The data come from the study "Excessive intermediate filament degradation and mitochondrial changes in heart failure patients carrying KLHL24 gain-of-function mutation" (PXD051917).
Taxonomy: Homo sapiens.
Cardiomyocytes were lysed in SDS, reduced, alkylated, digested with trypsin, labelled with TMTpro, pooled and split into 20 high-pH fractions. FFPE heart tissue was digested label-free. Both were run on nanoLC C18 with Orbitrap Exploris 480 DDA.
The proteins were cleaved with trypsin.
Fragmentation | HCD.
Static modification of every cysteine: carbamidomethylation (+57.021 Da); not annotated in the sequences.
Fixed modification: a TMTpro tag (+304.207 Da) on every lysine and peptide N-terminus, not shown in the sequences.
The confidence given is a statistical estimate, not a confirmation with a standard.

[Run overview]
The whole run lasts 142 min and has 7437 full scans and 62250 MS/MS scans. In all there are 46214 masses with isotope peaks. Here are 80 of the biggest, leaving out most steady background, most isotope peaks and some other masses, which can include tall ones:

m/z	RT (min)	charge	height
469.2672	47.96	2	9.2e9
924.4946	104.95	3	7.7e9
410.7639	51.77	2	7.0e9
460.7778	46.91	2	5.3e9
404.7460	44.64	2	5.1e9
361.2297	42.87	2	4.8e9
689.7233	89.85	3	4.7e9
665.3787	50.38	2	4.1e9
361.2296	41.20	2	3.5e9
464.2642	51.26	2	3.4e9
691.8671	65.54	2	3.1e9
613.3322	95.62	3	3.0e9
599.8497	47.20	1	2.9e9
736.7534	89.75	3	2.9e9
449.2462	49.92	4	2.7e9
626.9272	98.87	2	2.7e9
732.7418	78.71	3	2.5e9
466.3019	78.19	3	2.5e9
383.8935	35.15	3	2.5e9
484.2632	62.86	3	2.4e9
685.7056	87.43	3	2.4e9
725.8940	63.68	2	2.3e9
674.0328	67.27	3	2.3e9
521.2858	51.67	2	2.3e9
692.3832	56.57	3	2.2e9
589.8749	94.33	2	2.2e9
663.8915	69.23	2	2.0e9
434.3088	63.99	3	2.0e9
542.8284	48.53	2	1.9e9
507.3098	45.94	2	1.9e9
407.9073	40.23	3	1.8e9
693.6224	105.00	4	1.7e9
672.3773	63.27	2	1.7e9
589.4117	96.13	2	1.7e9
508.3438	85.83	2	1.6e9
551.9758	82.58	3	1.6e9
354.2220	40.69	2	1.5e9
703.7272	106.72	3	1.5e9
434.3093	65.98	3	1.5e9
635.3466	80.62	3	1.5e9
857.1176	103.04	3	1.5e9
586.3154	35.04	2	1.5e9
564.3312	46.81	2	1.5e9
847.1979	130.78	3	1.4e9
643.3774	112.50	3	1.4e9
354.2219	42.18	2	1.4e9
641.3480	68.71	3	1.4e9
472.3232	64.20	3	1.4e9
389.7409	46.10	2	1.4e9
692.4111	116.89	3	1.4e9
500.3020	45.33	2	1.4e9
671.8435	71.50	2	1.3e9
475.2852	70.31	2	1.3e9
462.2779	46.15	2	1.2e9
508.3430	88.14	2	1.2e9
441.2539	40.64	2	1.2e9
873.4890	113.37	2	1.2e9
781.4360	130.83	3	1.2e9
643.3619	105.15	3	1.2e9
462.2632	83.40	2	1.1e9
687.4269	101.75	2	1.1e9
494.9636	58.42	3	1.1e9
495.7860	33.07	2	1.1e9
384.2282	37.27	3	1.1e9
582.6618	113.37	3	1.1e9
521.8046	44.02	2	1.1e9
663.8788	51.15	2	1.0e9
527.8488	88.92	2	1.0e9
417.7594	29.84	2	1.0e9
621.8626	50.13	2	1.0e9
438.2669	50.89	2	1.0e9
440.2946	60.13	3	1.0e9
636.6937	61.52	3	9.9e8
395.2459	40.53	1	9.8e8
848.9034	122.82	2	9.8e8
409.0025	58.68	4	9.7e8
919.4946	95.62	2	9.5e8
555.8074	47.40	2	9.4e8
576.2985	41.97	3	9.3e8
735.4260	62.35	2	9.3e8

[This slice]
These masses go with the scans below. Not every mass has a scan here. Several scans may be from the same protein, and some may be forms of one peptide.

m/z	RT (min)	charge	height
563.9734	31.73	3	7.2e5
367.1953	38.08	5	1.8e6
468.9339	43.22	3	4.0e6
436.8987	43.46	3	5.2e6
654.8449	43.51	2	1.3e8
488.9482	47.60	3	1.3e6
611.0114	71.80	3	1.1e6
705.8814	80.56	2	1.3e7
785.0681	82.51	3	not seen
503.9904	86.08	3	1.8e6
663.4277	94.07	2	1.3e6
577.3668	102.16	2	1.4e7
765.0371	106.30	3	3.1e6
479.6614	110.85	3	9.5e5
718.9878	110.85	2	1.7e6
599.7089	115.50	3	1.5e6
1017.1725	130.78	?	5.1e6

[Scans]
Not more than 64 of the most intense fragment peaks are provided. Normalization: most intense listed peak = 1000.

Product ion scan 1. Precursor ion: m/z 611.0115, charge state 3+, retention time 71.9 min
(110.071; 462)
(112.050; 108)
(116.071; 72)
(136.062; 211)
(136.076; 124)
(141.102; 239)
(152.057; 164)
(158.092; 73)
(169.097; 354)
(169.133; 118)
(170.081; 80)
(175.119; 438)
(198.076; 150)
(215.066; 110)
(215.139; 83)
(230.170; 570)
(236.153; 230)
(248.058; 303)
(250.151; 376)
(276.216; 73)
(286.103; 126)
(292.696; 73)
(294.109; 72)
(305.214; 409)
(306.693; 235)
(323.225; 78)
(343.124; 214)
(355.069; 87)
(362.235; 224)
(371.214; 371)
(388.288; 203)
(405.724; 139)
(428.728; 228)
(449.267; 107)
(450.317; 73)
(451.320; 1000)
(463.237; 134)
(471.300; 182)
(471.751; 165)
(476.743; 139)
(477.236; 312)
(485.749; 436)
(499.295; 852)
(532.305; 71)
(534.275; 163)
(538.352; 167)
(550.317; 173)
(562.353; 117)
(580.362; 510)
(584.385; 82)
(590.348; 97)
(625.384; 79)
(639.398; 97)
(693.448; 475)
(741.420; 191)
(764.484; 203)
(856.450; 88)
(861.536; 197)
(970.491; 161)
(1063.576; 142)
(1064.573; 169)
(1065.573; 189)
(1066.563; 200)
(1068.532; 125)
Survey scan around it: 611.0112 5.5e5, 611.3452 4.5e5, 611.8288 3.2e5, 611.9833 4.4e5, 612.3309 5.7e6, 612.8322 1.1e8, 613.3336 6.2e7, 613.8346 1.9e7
Marked peaks:
y1 +K	451.320
y2 +E	580.362
y3 +L	693.448
y4 +A	764.484
y5 +P	861.536
b1 +G	362.235
b2 +H	499.295
b2 2+	250.151
b3 2+ +L	306.693
b4 +E	741.420
b4 2+	371.214
b5 +N(+0.98)	856.450
b5 2+	428.728
b6 +N	970.491
b6 2+	485.749
b7 2+ +P	534.275
y2-H2O	562.353
b6-H2O 2+	476.743
b6-NH3 2+	477.236
a2	471.300
a3	584.385
int. PA-CO	141.102
int. PA	169.097
H immonium	110.071
tag ion	305.214
Ranking:
1. GHLEN(+0.98)NPALEK (98%)

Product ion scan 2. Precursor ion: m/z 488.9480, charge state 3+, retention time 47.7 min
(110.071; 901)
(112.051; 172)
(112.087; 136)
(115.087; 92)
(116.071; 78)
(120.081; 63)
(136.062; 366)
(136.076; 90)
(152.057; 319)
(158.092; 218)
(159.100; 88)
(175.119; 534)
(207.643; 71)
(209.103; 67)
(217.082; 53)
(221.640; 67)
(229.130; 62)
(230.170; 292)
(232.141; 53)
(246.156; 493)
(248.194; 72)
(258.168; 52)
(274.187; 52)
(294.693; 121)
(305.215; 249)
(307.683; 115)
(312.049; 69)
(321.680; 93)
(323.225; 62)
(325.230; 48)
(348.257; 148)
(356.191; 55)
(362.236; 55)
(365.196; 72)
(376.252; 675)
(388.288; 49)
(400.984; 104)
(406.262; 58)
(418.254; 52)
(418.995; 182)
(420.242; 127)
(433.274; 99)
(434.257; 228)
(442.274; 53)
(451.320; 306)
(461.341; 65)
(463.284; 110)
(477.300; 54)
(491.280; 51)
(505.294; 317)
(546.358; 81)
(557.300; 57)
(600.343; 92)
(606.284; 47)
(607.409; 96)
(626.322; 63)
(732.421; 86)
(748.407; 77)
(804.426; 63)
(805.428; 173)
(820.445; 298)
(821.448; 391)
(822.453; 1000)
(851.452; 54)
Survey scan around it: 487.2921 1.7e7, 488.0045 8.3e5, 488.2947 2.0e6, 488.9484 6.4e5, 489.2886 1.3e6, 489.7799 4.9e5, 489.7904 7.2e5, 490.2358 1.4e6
Marked peaks:
y1 +K	451.320
y3 +GV	607.409
b1 +E	434.257
b2 +A	505.294
b3 2+ +H	321.680
b4 2+ +S	365.196
b4-H2O 2+	356.191
a1	406.262
a2	477.300
H immonium	110.071
tag ion	305.215
Ranking:
1. EAHSEGVK (99%)

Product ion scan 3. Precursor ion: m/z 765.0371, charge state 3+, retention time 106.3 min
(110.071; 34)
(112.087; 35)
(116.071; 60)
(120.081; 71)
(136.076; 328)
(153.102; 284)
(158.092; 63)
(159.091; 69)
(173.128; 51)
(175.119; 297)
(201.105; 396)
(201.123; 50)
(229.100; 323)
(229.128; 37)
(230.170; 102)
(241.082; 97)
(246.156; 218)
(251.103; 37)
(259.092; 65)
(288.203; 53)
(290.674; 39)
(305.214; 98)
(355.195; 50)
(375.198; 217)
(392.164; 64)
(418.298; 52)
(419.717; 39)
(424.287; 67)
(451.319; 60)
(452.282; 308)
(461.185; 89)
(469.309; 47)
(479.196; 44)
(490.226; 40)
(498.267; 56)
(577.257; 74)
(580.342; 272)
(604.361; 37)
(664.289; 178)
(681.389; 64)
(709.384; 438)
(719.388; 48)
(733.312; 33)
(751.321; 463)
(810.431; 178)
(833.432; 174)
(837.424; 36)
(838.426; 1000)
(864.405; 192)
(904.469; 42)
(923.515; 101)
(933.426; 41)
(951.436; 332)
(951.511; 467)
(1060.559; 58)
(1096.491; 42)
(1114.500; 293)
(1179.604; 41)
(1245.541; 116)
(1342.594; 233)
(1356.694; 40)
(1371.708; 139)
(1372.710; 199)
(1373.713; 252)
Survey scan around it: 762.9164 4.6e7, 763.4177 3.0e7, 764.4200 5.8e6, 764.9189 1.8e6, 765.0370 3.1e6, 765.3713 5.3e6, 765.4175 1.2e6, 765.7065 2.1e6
Marked peaks:
y1 +R	175.119
y2 +A	246.156
y3 +E	375.198
y4 +D	490.226
y5 +S	577.257
y6 +S	664.289
y7 +S	751.321
y8 +L	864.405
y9 +S	951.436
y10 +Y	1114.500
y11 +M	1245.541
y12 +P	1342.594
b1 +F	452.282
b2 +Q	580.342
b3 +E	709.384
b4 +E	838.426
b5 +L	951.511
b7 +PM	1179.604
y1-NH3	158.092
y2-NH3	229.128
y7-H2O	733.312
y9-H2O	933.426
y10-H2O	1096.491
a1	424.287
a3	681.389
a4	810.431
a5	923.515
int. SL-CO	173.128
int. PM-CO	201.105
int. SL	201.123
int. PM	229.100
int. EE-H2O	241.082
int. YS	251.103
int. EE	259.092
int. PMY	392.164
int. PMYS	479.196
R-NH3 immonium	112.087
F immonium	120.081
Y immonium	136.076
tag ion	305.214
Ranking:
1. FQEELPMYSLSSSDEAR (99%)

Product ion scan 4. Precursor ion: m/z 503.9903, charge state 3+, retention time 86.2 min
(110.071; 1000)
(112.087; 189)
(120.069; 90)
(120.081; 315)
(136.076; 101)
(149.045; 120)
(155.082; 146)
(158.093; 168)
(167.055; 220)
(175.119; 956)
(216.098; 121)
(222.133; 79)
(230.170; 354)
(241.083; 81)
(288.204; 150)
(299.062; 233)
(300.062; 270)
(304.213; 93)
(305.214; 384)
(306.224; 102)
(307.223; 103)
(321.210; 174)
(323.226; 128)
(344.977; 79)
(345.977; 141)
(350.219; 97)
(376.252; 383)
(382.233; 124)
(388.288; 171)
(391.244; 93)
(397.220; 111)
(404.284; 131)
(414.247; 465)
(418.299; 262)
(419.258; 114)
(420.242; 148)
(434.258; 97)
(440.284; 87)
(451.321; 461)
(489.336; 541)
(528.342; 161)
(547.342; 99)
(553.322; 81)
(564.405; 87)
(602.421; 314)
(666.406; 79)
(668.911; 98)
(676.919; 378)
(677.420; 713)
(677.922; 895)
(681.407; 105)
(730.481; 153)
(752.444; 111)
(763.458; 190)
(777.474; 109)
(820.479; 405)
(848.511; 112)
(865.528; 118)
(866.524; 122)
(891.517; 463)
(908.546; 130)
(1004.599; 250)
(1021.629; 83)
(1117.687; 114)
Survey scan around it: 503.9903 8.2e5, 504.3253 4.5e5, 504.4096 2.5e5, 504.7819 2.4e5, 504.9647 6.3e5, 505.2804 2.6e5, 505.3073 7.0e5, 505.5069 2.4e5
Marked peaks:
y1 +R	175.119
y4 +PAA	414.247
y8 2+	419.258
y9 +A	908.546
y10 +L	1021.629
b1 +A	376.252
b2 +L	489.336
b3 +L	602.421
b5 +AG	730.481
y1-NH3	158.093
y4-NH3	397.220
y5-NH3	553.322
y6-NH3	666.406
y7-NH3	763.458
y7-NH3 2+	382.233
y8-NH3	820.479
y9-NH3	891.517
y10-NH3	1004.599
y11-NH3	1117.687
R-NH3 immonium	112.087
tag ion	305.214
Ranking:
1. ALLAGPLRPAAR (99%)

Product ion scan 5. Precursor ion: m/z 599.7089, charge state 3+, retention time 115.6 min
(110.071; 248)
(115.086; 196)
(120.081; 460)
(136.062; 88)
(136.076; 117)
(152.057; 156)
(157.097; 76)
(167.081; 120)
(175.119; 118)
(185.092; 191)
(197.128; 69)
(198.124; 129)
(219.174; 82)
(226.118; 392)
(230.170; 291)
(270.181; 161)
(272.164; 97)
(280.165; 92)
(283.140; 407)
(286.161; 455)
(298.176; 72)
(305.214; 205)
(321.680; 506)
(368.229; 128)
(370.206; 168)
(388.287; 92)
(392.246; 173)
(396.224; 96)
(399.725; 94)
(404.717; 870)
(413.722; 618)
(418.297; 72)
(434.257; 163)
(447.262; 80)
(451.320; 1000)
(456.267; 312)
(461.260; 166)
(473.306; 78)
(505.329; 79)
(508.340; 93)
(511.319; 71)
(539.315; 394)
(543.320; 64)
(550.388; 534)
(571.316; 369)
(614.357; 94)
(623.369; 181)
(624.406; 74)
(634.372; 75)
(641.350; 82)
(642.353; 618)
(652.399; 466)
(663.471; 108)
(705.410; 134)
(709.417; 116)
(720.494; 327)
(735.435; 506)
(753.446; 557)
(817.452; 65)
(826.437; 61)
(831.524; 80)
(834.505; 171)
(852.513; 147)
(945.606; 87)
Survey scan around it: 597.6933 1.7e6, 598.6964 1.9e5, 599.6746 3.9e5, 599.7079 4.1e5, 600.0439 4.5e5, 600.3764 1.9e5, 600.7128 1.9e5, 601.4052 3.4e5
Marked peaks:
y1 +K	451.320
y2 +V	550.388
y3 +L	663.471
y4 +G	720.494
y6 +PQ	945.606
y6 2+	473.306
b1 +S	392.246
b2 +F	539.315
b3 +L	652.399
b4 +T	753.446
b5 +V	852.513
y5-NH3	831.524
b4-H2O	735.435
b5-H2O	834.505
a2	511.319
a3	624.406
int. GLV	270.181
int. TVP-H2O	280.165
int. PQG	283.140
int. TVP	298.176
int. PQGL	396.224
F immonium	120.081
tag ion	305.214
Ranking:
1. SFLTVPQGLVK (99%)

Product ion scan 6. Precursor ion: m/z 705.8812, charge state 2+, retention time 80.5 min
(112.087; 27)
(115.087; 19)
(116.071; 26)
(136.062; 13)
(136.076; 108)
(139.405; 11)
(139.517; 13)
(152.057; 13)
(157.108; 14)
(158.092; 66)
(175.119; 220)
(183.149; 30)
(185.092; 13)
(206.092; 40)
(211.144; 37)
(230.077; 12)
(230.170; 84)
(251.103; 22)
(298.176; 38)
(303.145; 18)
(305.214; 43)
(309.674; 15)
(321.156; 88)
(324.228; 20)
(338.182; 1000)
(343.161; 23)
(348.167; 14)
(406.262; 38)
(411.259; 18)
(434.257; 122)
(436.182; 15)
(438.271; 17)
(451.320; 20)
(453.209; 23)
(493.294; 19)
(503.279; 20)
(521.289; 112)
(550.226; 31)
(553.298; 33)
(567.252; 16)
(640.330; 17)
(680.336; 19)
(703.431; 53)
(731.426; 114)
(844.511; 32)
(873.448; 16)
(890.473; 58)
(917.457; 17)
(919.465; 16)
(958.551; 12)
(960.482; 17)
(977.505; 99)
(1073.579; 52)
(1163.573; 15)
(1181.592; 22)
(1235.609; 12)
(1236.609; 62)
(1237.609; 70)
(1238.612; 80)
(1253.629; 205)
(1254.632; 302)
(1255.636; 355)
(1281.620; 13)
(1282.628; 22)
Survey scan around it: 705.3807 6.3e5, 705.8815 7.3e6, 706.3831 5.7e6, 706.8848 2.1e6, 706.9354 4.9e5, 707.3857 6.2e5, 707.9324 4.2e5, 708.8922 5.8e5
Marked peaks:
y1 +R	175.119
y2 +Y	338.182
y3 +D	453.209
y4 +N	567.252
y5 +L	680.336
y7 +PL	890.473
y8 +S	977.505
b1 +E	434.257
b2 +S	521.289
b4 +PL	731.426
b5 +L	844.511
b6 +N	958.551
b7 +D	1073.579
y1-H2O	157.108
y1-NH3	158.092
y2-NH3	321.156
y3-NH3	436.182
y4-NH3	550.226
y7-NH3	873.448
y8-NH3	960.482
b2-H2O	503.279
a1	406.262
a2	493.294
a4	703.431
int. PL-CO	183.149
int. SP	185.092
int. PL	211.144
int. ND	230.077
int. SPL	298.176
int. PLL	324.228
int. LND	343.161
int. SPLL	411.259
int. PLLN	438.271
int. PLLND	553.298
R-NH3 immonium	112.087
Y immonium	136.076
tag ion	305.214
Ranking:
1. ESPLLNDYR (99%)

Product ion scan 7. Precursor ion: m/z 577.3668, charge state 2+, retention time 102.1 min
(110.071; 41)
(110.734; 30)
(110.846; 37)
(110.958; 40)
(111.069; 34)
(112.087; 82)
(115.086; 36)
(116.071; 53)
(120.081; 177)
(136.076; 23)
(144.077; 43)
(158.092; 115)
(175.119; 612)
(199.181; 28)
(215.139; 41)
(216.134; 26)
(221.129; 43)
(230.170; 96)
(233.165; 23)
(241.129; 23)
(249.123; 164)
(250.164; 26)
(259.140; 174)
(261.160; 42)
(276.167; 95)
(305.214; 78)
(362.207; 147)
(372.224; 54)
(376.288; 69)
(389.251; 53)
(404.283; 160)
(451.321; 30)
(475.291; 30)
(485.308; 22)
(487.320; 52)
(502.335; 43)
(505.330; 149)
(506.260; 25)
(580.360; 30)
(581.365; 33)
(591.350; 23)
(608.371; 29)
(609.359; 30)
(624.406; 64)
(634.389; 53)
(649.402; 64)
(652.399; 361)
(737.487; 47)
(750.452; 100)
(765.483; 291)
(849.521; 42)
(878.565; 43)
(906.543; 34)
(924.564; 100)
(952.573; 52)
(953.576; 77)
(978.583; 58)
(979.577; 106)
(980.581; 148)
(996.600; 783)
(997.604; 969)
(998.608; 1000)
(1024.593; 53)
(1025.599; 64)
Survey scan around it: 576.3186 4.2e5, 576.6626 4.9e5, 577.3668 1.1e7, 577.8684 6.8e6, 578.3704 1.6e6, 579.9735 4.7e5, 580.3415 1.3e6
Marked peaks:
y1 +R	175.119
y2 +T	276.167
y3 +I	389.251
y4 +L	502.335
y5 +F	649.402
y6 +T	750.452
b1 +V	404.283
b2 +T	505.330
b3 +F	652.399
b4 +L	765.483
b5 +I	878.565
y1-NH3	158.092
y2-NH3	259.140
y3-NH3	372.224
y4-NH3	485.308
b2-H2O	487.320
b3-H2O	634.389
a1	376.288
a3	624.406
a4	737.487
int. TFL	362.207
int. TFLI	475.291
R-NH3 immonium	112.087
F immonium	120.081
tag ion	305.214
Ranking:
1. VTFLITR (99%)

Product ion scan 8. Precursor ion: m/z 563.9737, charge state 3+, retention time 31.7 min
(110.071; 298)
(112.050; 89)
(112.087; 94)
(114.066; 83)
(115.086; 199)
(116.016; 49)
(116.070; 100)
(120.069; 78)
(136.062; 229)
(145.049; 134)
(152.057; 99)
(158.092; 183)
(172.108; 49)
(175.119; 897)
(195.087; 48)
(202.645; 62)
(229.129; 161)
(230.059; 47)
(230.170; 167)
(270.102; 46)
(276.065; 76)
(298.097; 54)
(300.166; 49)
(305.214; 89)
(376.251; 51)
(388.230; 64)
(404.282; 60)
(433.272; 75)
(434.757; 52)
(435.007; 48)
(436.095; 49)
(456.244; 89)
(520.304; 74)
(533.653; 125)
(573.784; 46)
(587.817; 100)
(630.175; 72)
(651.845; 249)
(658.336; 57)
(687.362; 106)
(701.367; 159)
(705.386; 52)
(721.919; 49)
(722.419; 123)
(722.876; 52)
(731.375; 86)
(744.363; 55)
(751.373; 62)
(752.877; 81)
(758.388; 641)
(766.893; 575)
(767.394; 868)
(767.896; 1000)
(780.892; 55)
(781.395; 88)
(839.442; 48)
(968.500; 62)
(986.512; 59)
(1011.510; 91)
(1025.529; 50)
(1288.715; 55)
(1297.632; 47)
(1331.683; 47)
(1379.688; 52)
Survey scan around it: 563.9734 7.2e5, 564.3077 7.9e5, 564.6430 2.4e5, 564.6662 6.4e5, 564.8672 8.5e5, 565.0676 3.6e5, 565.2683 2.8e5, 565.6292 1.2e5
Marked peaks:
y1 +R	175.119
y4 +AAA	388.230
y8	701.367
y9 +G	758.388
b1 +A	376.251
b2 +G	433.272
b3 +S	520.304
b5 +QG	705.386
b11 2+	587.817
b12 2+ +Q	651.845
b13 2+ +A	687.362
b14 2+ +A	722.876
y1-NH3	158.092
y2-NH3	229.129
y3-NH3	300.166
y10-NH3 2+	456.244
y11-NH3	968.500
y12-NH3	1025.529
y15-NH3	1297.632
R-NH3 immonium	112.087
tag ion	305.214
Ranking:
1. AGSQGGR(+14.02)GGGAQAAAR (90%)

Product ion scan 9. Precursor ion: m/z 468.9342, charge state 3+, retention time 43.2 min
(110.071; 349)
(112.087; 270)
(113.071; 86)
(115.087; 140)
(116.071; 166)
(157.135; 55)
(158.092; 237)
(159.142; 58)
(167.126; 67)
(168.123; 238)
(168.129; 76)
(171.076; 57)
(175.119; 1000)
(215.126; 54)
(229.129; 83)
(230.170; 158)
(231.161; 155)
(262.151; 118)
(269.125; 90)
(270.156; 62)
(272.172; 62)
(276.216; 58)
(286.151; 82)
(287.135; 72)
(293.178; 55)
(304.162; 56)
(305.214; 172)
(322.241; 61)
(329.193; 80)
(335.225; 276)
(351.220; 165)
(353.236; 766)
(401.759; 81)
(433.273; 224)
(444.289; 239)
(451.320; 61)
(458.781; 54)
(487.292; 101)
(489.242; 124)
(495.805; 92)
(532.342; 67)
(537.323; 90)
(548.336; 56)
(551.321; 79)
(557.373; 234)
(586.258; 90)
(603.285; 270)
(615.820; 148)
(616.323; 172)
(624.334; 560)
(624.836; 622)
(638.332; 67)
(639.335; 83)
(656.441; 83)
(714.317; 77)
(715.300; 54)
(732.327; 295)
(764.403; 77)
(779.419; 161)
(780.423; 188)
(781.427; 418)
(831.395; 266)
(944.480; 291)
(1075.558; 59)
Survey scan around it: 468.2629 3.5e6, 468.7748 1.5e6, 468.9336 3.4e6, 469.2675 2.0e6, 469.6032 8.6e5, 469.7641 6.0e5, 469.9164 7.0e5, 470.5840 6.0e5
Marked peaks:
y1 +R	175.119
y2 +E	304.162
y4 +GQ	489.242
y5 +N	603.285
y6 +E	732.327
y7 +V	831.395
y8 +I	944.480
b1 2+ +R	231.161
b4 2+ +IVE	401.759
b5 2+ +N	458.781
b6 2+ +G	487.292
b7 2+ +Q	551.321
y1-NH3	158.092
y2-H2O	286.151
y2-NH3	287.135
y5-NH3	586.258
y6-H2O	714.317
y6-NH3	715.300
b2-NH3	557.373
b3-NH3	656.441
R-NH3 immonium	112.087
tag ion	305.214
Ranking:
1. RIVENGQER (99%)

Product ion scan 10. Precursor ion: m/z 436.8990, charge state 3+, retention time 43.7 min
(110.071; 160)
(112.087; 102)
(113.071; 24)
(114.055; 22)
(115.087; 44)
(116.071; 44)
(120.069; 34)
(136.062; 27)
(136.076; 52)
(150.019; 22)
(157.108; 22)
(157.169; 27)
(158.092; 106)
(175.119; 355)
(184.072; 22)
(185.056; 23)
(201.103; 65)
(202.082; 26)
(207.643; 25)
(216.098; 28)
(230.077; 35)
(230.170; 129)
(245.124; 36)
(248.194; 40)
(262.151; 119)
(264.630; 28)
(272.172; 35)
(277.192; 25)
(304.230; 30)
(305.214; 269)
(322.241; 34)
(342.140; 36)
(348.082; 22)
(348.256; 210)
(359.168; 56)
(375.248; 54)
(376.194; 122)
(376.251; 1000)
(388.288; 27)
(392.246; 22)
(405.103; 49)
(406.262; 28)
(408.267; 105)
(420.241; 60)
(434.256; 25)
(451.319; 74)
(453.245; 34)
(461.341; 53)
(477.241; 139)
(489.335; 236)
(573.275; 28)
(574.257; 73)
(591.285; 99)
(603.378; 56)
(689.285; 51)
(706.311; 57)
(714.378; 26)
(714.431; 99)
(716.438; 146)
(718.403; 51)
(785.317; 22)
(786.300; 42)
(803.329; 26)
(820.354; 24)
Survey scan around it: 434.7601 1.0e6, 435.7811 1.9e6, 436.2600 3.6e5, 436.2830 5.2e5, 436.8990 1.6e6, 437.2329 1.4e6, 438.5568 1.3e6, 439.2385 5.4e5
Marked peaks:
y1 +R	175.119
y2 +S	262.151
y3 +N	376.194
y4 +T	477.241
y5 +N	591.285
y6 +D	706.311
y7 +N	820.354
b1 +A	376.251
b2 +I	489.335
b3 +N	603.378
b4 +D	718.403
y1-H2O	157.108
y1-NH3	158.092
y2-NH3	245.124
y3-NH3	359.168
y5-H2O	573.275
y5-NH3	574.257
y6-NH3	689.285
y7-NH3	803.329
a1	348.256
a2	461.341
int. NS-H2O	184.072
int. NS	202.082
int. NT	216.098
int. ND	230.077
R-NH3 immonium	112.087
tag ion	305.214
Ranking:
1. AINDNTNSR (99%)

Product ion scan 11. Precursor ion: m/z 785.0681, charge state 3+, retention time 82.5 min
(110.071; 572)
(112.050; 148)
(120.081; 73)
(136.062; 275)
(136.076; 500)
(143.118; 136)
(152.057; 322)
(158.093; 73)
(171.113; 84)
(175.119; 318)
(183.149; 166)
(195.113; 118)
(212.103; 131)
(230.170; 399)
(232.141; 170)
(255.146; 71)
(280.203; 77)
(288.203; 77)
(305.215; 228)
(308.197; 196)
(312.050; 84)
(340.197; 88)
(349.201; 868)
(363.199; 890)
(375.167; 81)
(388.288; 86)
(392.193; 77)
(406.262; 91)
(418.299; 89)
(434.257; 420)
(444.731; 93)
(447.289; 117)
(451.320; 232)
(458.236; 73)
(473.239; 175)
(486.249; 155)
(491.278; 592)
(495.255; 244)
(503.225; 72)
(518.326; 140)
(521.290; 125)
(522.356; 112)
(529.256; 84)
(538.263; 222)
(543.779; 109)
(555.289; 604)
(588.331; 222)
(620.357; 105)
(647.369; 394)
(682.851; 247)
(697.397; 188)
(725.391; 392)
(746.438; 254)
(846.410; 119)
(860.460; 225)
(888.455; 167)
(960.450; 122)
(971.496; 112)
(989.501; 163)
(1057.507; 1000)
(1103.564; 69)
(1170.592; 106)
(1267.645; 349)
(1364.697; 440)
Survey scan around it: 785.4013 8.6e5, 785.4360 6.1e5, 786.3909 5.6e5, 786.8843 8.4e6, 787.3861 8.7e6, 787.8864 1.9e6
Marked peaks:
y1 +R	175.119
y2 +G	232.141
y4 +PE	458.236
y5 +P	555.289
y7 +YQ	846.410
y8 +N	960.450
y9 +P	1057.507
y9 2+	529.256
y10 +I	1170.592
y11 +P	1267.645
y12 +P	1364.697
y12 2+	682.851
b1 +E	434.257
b2 +G	491.278
b3 +P	588.331
b4 +H	725.391
b4 2+	363.199
b5 +Y	888.455
b5 2+	444.731
b6 +T	989.501
b6 2+	495.255
b7 2+ +P	543.779
y1-NH3	158.093
y5-NH3	538.263
b6-H2O	971.496
b6-H2O 2+	486.249
a1	406.262
a4	697.397
a5	860.460
int. PP	195.113
int. PN	212.103
int. PPI	308.197
int. PNY	375.167
int. PNYQ	503.225
H immonium	110.071
Y immonium	136.076
tag ion	305.215
Ranking:
1. EGPHYTPPIPNYQPPEGR (99%)

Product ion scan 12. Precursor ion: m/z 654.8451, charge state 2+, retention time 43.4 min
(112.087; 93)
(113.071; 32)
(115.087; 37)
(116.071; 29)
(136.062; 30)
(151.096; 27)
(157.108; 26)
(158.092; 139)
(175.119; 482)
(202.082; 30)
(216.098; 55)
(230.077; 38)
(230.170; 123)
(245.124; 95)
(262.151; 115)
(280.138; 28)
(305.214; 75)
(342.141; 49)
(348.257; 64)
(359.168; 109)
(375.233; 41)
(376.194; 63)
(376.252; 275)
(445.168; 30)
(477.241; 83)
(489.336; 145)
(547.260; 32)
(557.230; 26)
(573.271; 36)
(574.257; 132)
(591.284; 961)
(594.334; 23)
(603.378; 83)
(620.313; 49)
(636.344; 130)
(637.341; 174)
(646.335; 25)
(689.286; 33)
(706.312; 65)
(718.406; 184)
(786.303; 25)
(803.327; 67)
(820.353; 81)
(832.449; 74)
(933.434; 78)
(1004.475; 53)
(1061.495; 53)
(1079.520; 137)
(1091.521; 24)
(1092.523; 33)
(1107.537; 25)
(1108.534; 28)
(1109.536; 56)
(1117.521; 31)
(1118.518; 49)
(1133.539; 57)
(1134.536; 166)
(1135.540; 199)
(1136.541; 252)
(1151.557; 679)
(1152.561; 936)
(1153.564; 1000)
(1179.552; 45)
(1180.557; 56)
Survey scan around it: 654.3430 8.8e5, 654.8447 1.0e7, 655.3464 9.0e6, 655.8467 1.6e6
Same neutral mass as scan 10, in a different charge state and at about the same time. The peaks in common include that scan's b4, y1, y2, y3, y4, y5, y6 and y7.
Marked peaks:
y1 +R	175.119
y2 +S	262.151
y3 +N	376.194
y4 +T	477.241
y5 +N	591.284
y6 +D	706.312
y7 +N	820.353
y8 +I	933.434
b1 +A	376.252
b2 +I	489.336
b3 +N	603.378
b4 +D	718.406
b5 +N	832.449
y1-H2O	157.108
y1-NH3	158.092
y2-NH3	245.124
y3-NH3	359.168
y5-H2O	573.271
y5-NH3	574.257
y6-NH3	689.286
y7-NH3	803.327
a1	348.257
prec-NH3 2+	646.335
int. NDNT	445.168
R-NH3 immonium	112.087
tag ion	305.214
Ranking:
1. AINDNTNSR (99%)

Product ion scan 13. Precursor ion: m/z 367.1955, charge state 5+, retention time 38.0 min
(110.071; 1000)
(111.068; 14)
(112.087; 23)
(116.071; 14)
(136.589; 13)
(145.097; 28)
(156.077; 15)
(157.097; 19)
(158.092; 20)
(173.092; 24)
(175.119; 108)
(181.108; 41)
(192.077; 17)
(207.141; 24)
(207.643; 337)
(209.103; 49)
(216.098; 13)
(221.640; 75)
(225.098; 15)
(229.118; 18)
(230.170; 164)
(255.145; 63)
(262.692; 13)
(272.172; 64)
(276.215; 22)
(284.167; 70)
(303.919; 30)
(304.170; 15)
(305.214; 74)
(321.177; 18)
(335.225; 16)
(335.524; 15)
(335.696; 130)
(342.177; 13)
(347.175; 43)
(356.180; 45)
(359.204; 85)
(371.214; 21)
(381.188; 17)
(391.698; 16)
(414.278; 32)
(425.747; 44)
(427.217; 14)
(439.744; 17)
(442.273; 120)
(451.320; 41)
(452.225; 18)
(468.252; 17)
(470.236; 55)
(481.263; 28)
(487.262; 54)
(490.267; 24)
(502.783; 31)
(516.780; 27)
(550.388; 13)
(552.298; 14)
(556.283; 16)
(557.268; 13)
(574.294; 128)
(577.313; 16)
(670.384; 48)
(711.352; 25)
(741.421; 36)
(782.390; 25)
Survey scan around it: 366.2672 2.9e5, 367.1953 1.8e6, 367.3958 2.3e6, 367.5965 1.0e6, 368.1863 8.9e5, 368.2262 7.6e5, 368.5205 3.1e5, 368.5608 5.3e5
Marked peaks:
y1 +R	175.119
y2 +P	272.172
y2 2+	136.589
y3 +S	359.204
y4 +Q	487.262
y5 +S	574.294
y6 +H	711.352
y6 2+	356.180
y7 +A	782.390
y7 2+	391.698
y8 2+ +A	427.217
b1 +H	442.273
b1 2+	221.640
b3 +LD	670.384
b3 2+	335.696
b4 +A	741.421
b4 2+	371.214
b5 2+ +H	439.744
b6 2+ +T	490.267
y1-NH3	158.092
y2-NH3	255.145
y3-NH3	342.177
y4-NH3	470.236
y5-H2O	556.283
y5-NH3	557.268
y6-H2O 2+	347.175
b6-H2O 2+	481.263
b7-H2O 2+	516.780
b8-H2O 2+	552.298
a1	414.278
int. TA-CO	145.097
int. TA	173.092
int. AH-CO	181.108
int. AH	209.103
int. SQ	216.098
int. HS	225.098
int. LD	229.118
int. AHTA	381.188
H immonium	110.071
R-NH3 immonium	112.087
tag ion	305.214
Ranking:
1. HLDAHTAAHSQSPR (99%)

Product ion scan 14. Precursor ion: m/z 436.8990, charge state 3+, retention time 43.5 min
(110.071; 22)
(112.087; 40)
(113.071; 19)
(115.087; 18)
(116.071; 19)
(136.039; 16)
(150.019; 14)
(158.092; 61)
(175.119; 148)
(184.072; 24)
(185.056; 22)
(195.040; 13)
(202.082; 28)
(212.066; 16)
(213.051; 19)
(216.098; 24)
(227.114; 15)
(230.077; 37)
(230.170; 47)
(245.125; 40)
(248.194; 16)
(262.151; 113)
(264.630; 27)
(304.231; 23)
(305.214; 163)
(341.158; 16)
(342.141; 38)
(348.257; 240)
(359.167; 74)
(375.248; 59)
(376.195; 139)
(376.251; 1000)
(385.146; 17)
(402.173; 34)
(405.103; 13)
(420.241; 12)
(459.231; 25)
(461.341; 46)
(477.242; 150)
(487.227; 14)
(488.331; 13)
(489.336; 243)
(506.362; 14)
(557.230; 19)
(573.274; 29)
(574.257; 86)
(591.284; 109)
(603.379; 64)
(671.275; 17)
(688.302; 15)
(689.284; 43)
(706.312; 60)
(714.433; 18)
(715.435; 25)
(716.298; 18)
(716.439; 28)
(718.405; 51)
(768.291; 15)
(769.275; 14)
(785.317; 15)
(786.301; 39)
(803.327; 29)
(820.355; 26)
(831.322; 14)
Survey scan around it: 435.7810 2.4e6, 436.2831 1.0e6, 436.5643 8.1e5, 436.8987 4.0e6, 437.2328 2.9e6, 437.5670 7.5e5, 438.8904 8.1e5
Same precursor as scan 10 and at about the same time. Recurring here: scan 10's b4, y1, y2, y3, y4, y5, y6 and y7.
Marked peaks:
y1 +R	175.119
y2 +S	262.151
y3 +N	376.195
y4 +T	477.242
y5 +N	591.284
y6 +D	706.312
y7 +N	820.355
b1 +A	376.251
b2 +I	489.336
b3 +N	603.379
b4 +D	718.405
y1-NH3	158.092
y2-NH3	245.125
y3-NH3	359.167
y4-H2O	459.231
y5-H2O	573.274
y5-NH3	574.257
y6-H2O	688.302
y6-NH3	689.284
y7-NH3	803.327
a1	348.257
a2	461.341
int. NS-H2O	184.072
int. NS	202.082
int. NT	216.098
int. ND	230.077
R-NH3 immonium	112.087
tag ion	305.214
Ranking:
1. AINDNTNSR (99%)

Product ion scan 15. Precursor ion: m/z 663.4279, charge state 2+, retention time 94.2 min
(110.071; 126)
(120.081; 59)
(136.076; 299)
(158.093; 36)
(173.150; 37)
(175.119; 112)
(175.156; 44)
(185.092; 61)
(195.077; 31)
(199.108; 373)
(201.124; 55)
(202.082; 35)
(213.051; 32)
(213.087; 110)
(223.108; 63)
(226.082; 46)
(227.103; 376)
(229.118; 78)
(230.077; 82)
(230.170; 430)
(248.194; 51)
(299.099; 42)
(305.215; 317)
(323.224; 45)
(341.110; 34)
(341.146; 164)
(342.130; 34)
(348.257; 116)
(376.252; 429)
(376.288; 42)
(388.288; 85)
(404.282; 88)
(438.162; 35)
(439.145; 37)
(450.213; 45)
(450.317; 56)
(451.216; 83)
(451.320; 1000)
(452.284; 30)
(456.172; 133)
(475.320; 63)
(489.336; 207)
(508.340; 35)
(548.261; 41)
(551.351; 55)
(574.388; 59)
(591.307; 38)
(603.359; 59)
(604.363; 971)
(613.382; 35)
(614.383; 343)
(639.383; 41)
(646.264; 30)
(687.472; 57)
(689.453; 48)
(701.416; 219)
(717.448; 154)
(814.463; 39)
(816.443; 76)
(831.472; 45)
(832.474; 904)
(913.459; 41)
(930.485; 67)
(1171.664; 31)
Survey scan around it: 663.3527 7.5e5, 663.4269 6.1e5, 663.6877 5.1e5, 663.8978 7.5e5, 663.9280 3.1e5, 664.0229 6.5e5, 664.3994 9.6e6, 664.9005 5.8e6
Marked peaks:
y1 +K	451.320
y2 +G	508.340
y3 +M	639.383
b1 +A	376.252
b2 +V	475.320
b3 +V	574.388
b4 +L	687.472
a1	348.257
tag ion	305.215
Ranking:
1. AVVLMGK (98%)
Probable second peptide in the scan: ALDLDPENDSYK, 3+, precursor 663.35. Ions: b2 489.336, b3 604.363, y2 614.383, y3 701.416, b4 717.448, y4 816.443, b5 832.474, y5 930.485

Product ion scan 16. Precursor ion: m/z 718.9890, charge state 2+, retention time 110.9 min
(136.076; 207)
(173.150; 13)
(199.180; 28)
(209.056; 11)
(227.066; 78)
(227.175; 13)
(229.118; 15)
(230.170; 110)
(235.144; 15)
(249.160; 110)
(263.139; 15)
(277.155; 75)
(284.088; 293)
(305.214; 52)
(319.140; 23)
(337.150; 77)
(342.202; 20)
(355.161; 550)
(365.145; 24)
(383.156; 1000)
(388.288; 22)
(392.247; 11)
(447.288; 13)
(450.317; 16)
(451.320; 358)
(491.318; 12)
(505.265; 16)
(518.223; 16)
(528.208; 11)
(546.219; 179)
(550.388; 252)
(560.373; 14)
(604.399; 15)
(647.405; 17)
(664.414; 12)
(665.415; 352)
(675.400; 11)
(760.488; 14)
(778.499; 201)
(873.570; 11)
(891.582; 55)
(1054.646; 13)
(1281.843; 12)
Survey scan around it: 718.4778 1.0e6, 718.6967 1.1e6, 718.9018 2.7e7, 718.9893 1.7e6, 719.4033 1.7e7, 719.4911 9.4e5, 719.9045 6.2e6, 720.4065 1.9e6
Marked peaks:
y1 +K	451.320
b1 +S	392.247
b2 +V	491.318
b3 +I	604.399
b5 +VG	760.488
b6 +L	873.570
tag ion	305.214
Ranking:
1. SVIVGLIK (90%)

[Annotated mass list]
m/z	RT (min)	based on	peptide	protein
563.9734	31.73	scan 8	AGSQGGR(+14.02)GGGAQAAAR	ALYREF
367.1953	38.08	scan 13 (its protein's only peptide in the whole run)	HLDAHTAAHSQSPR	SUN1 (rests on one peptide)
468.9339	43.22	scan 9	RIVENGQER	DNAJB6 (or a close relative)
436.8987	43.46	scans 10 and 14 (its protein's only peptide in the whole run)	AINDNTNSR	TMED2 (rests on one peptide)
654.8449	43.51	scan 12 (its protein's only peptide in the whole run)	AINDNTNSR	TMED2 (rests on one peptide)
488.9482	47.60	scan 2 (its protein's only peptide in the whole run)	EAHSEGVK	ACCS (rests on one peptide)
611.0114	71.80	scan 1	GHLEN(+0.98)NPALEK	RPLP0 (or a close relative)
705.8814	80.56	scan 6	ESPLLNDYR	RTL8A (or a close relative)
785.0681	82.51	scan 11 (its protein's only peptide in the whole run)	EGPHYTPPIPNYQPPEGR	MRPL40 (rests on one peptide)
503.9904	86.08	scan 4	ALLAGPLRPAAR	RTL8A
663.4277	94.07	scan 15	AVVLMGK	RPLP0
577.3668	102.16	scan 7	VTFLITR	RTL8A (or a close relative)
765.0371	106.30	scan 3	FQEELPMYSLSSSDEAR	UEVLD
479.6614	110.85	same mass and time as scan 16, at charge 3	SVIVGLIK	UEVLD
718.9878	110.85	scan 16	SVIVGLIK	UEVLD
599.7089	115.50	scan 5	SFLTVPQGLVK	GLMN
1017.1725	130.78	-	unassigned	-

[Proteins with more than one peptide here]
- Scans 1 and 15: 2 peptides of Large ribosomal subunit protein uL10 (RPLP0, P05388). These scans cover residues 51-57 and 67-77 of its 317 residues. 1 of the peptides could also come from a close relative.
- Scans 3 and 16: 2 peptides of Ubiquitin-conjugating enzyme E2 variant 3 (UEVLD, Q8IX04). These scans cover residues 122-129 and 135-151 of its 471 residues.
- Scans 4, 6 and 7: 3 peptides of Retrotransposon Gag-like protein 8A (RTL8A, Q9BWD3). These scans cover residues 10-21, 65-71 and 87-95 of its 113 residues. 2 of the peptides could also come from a close relative.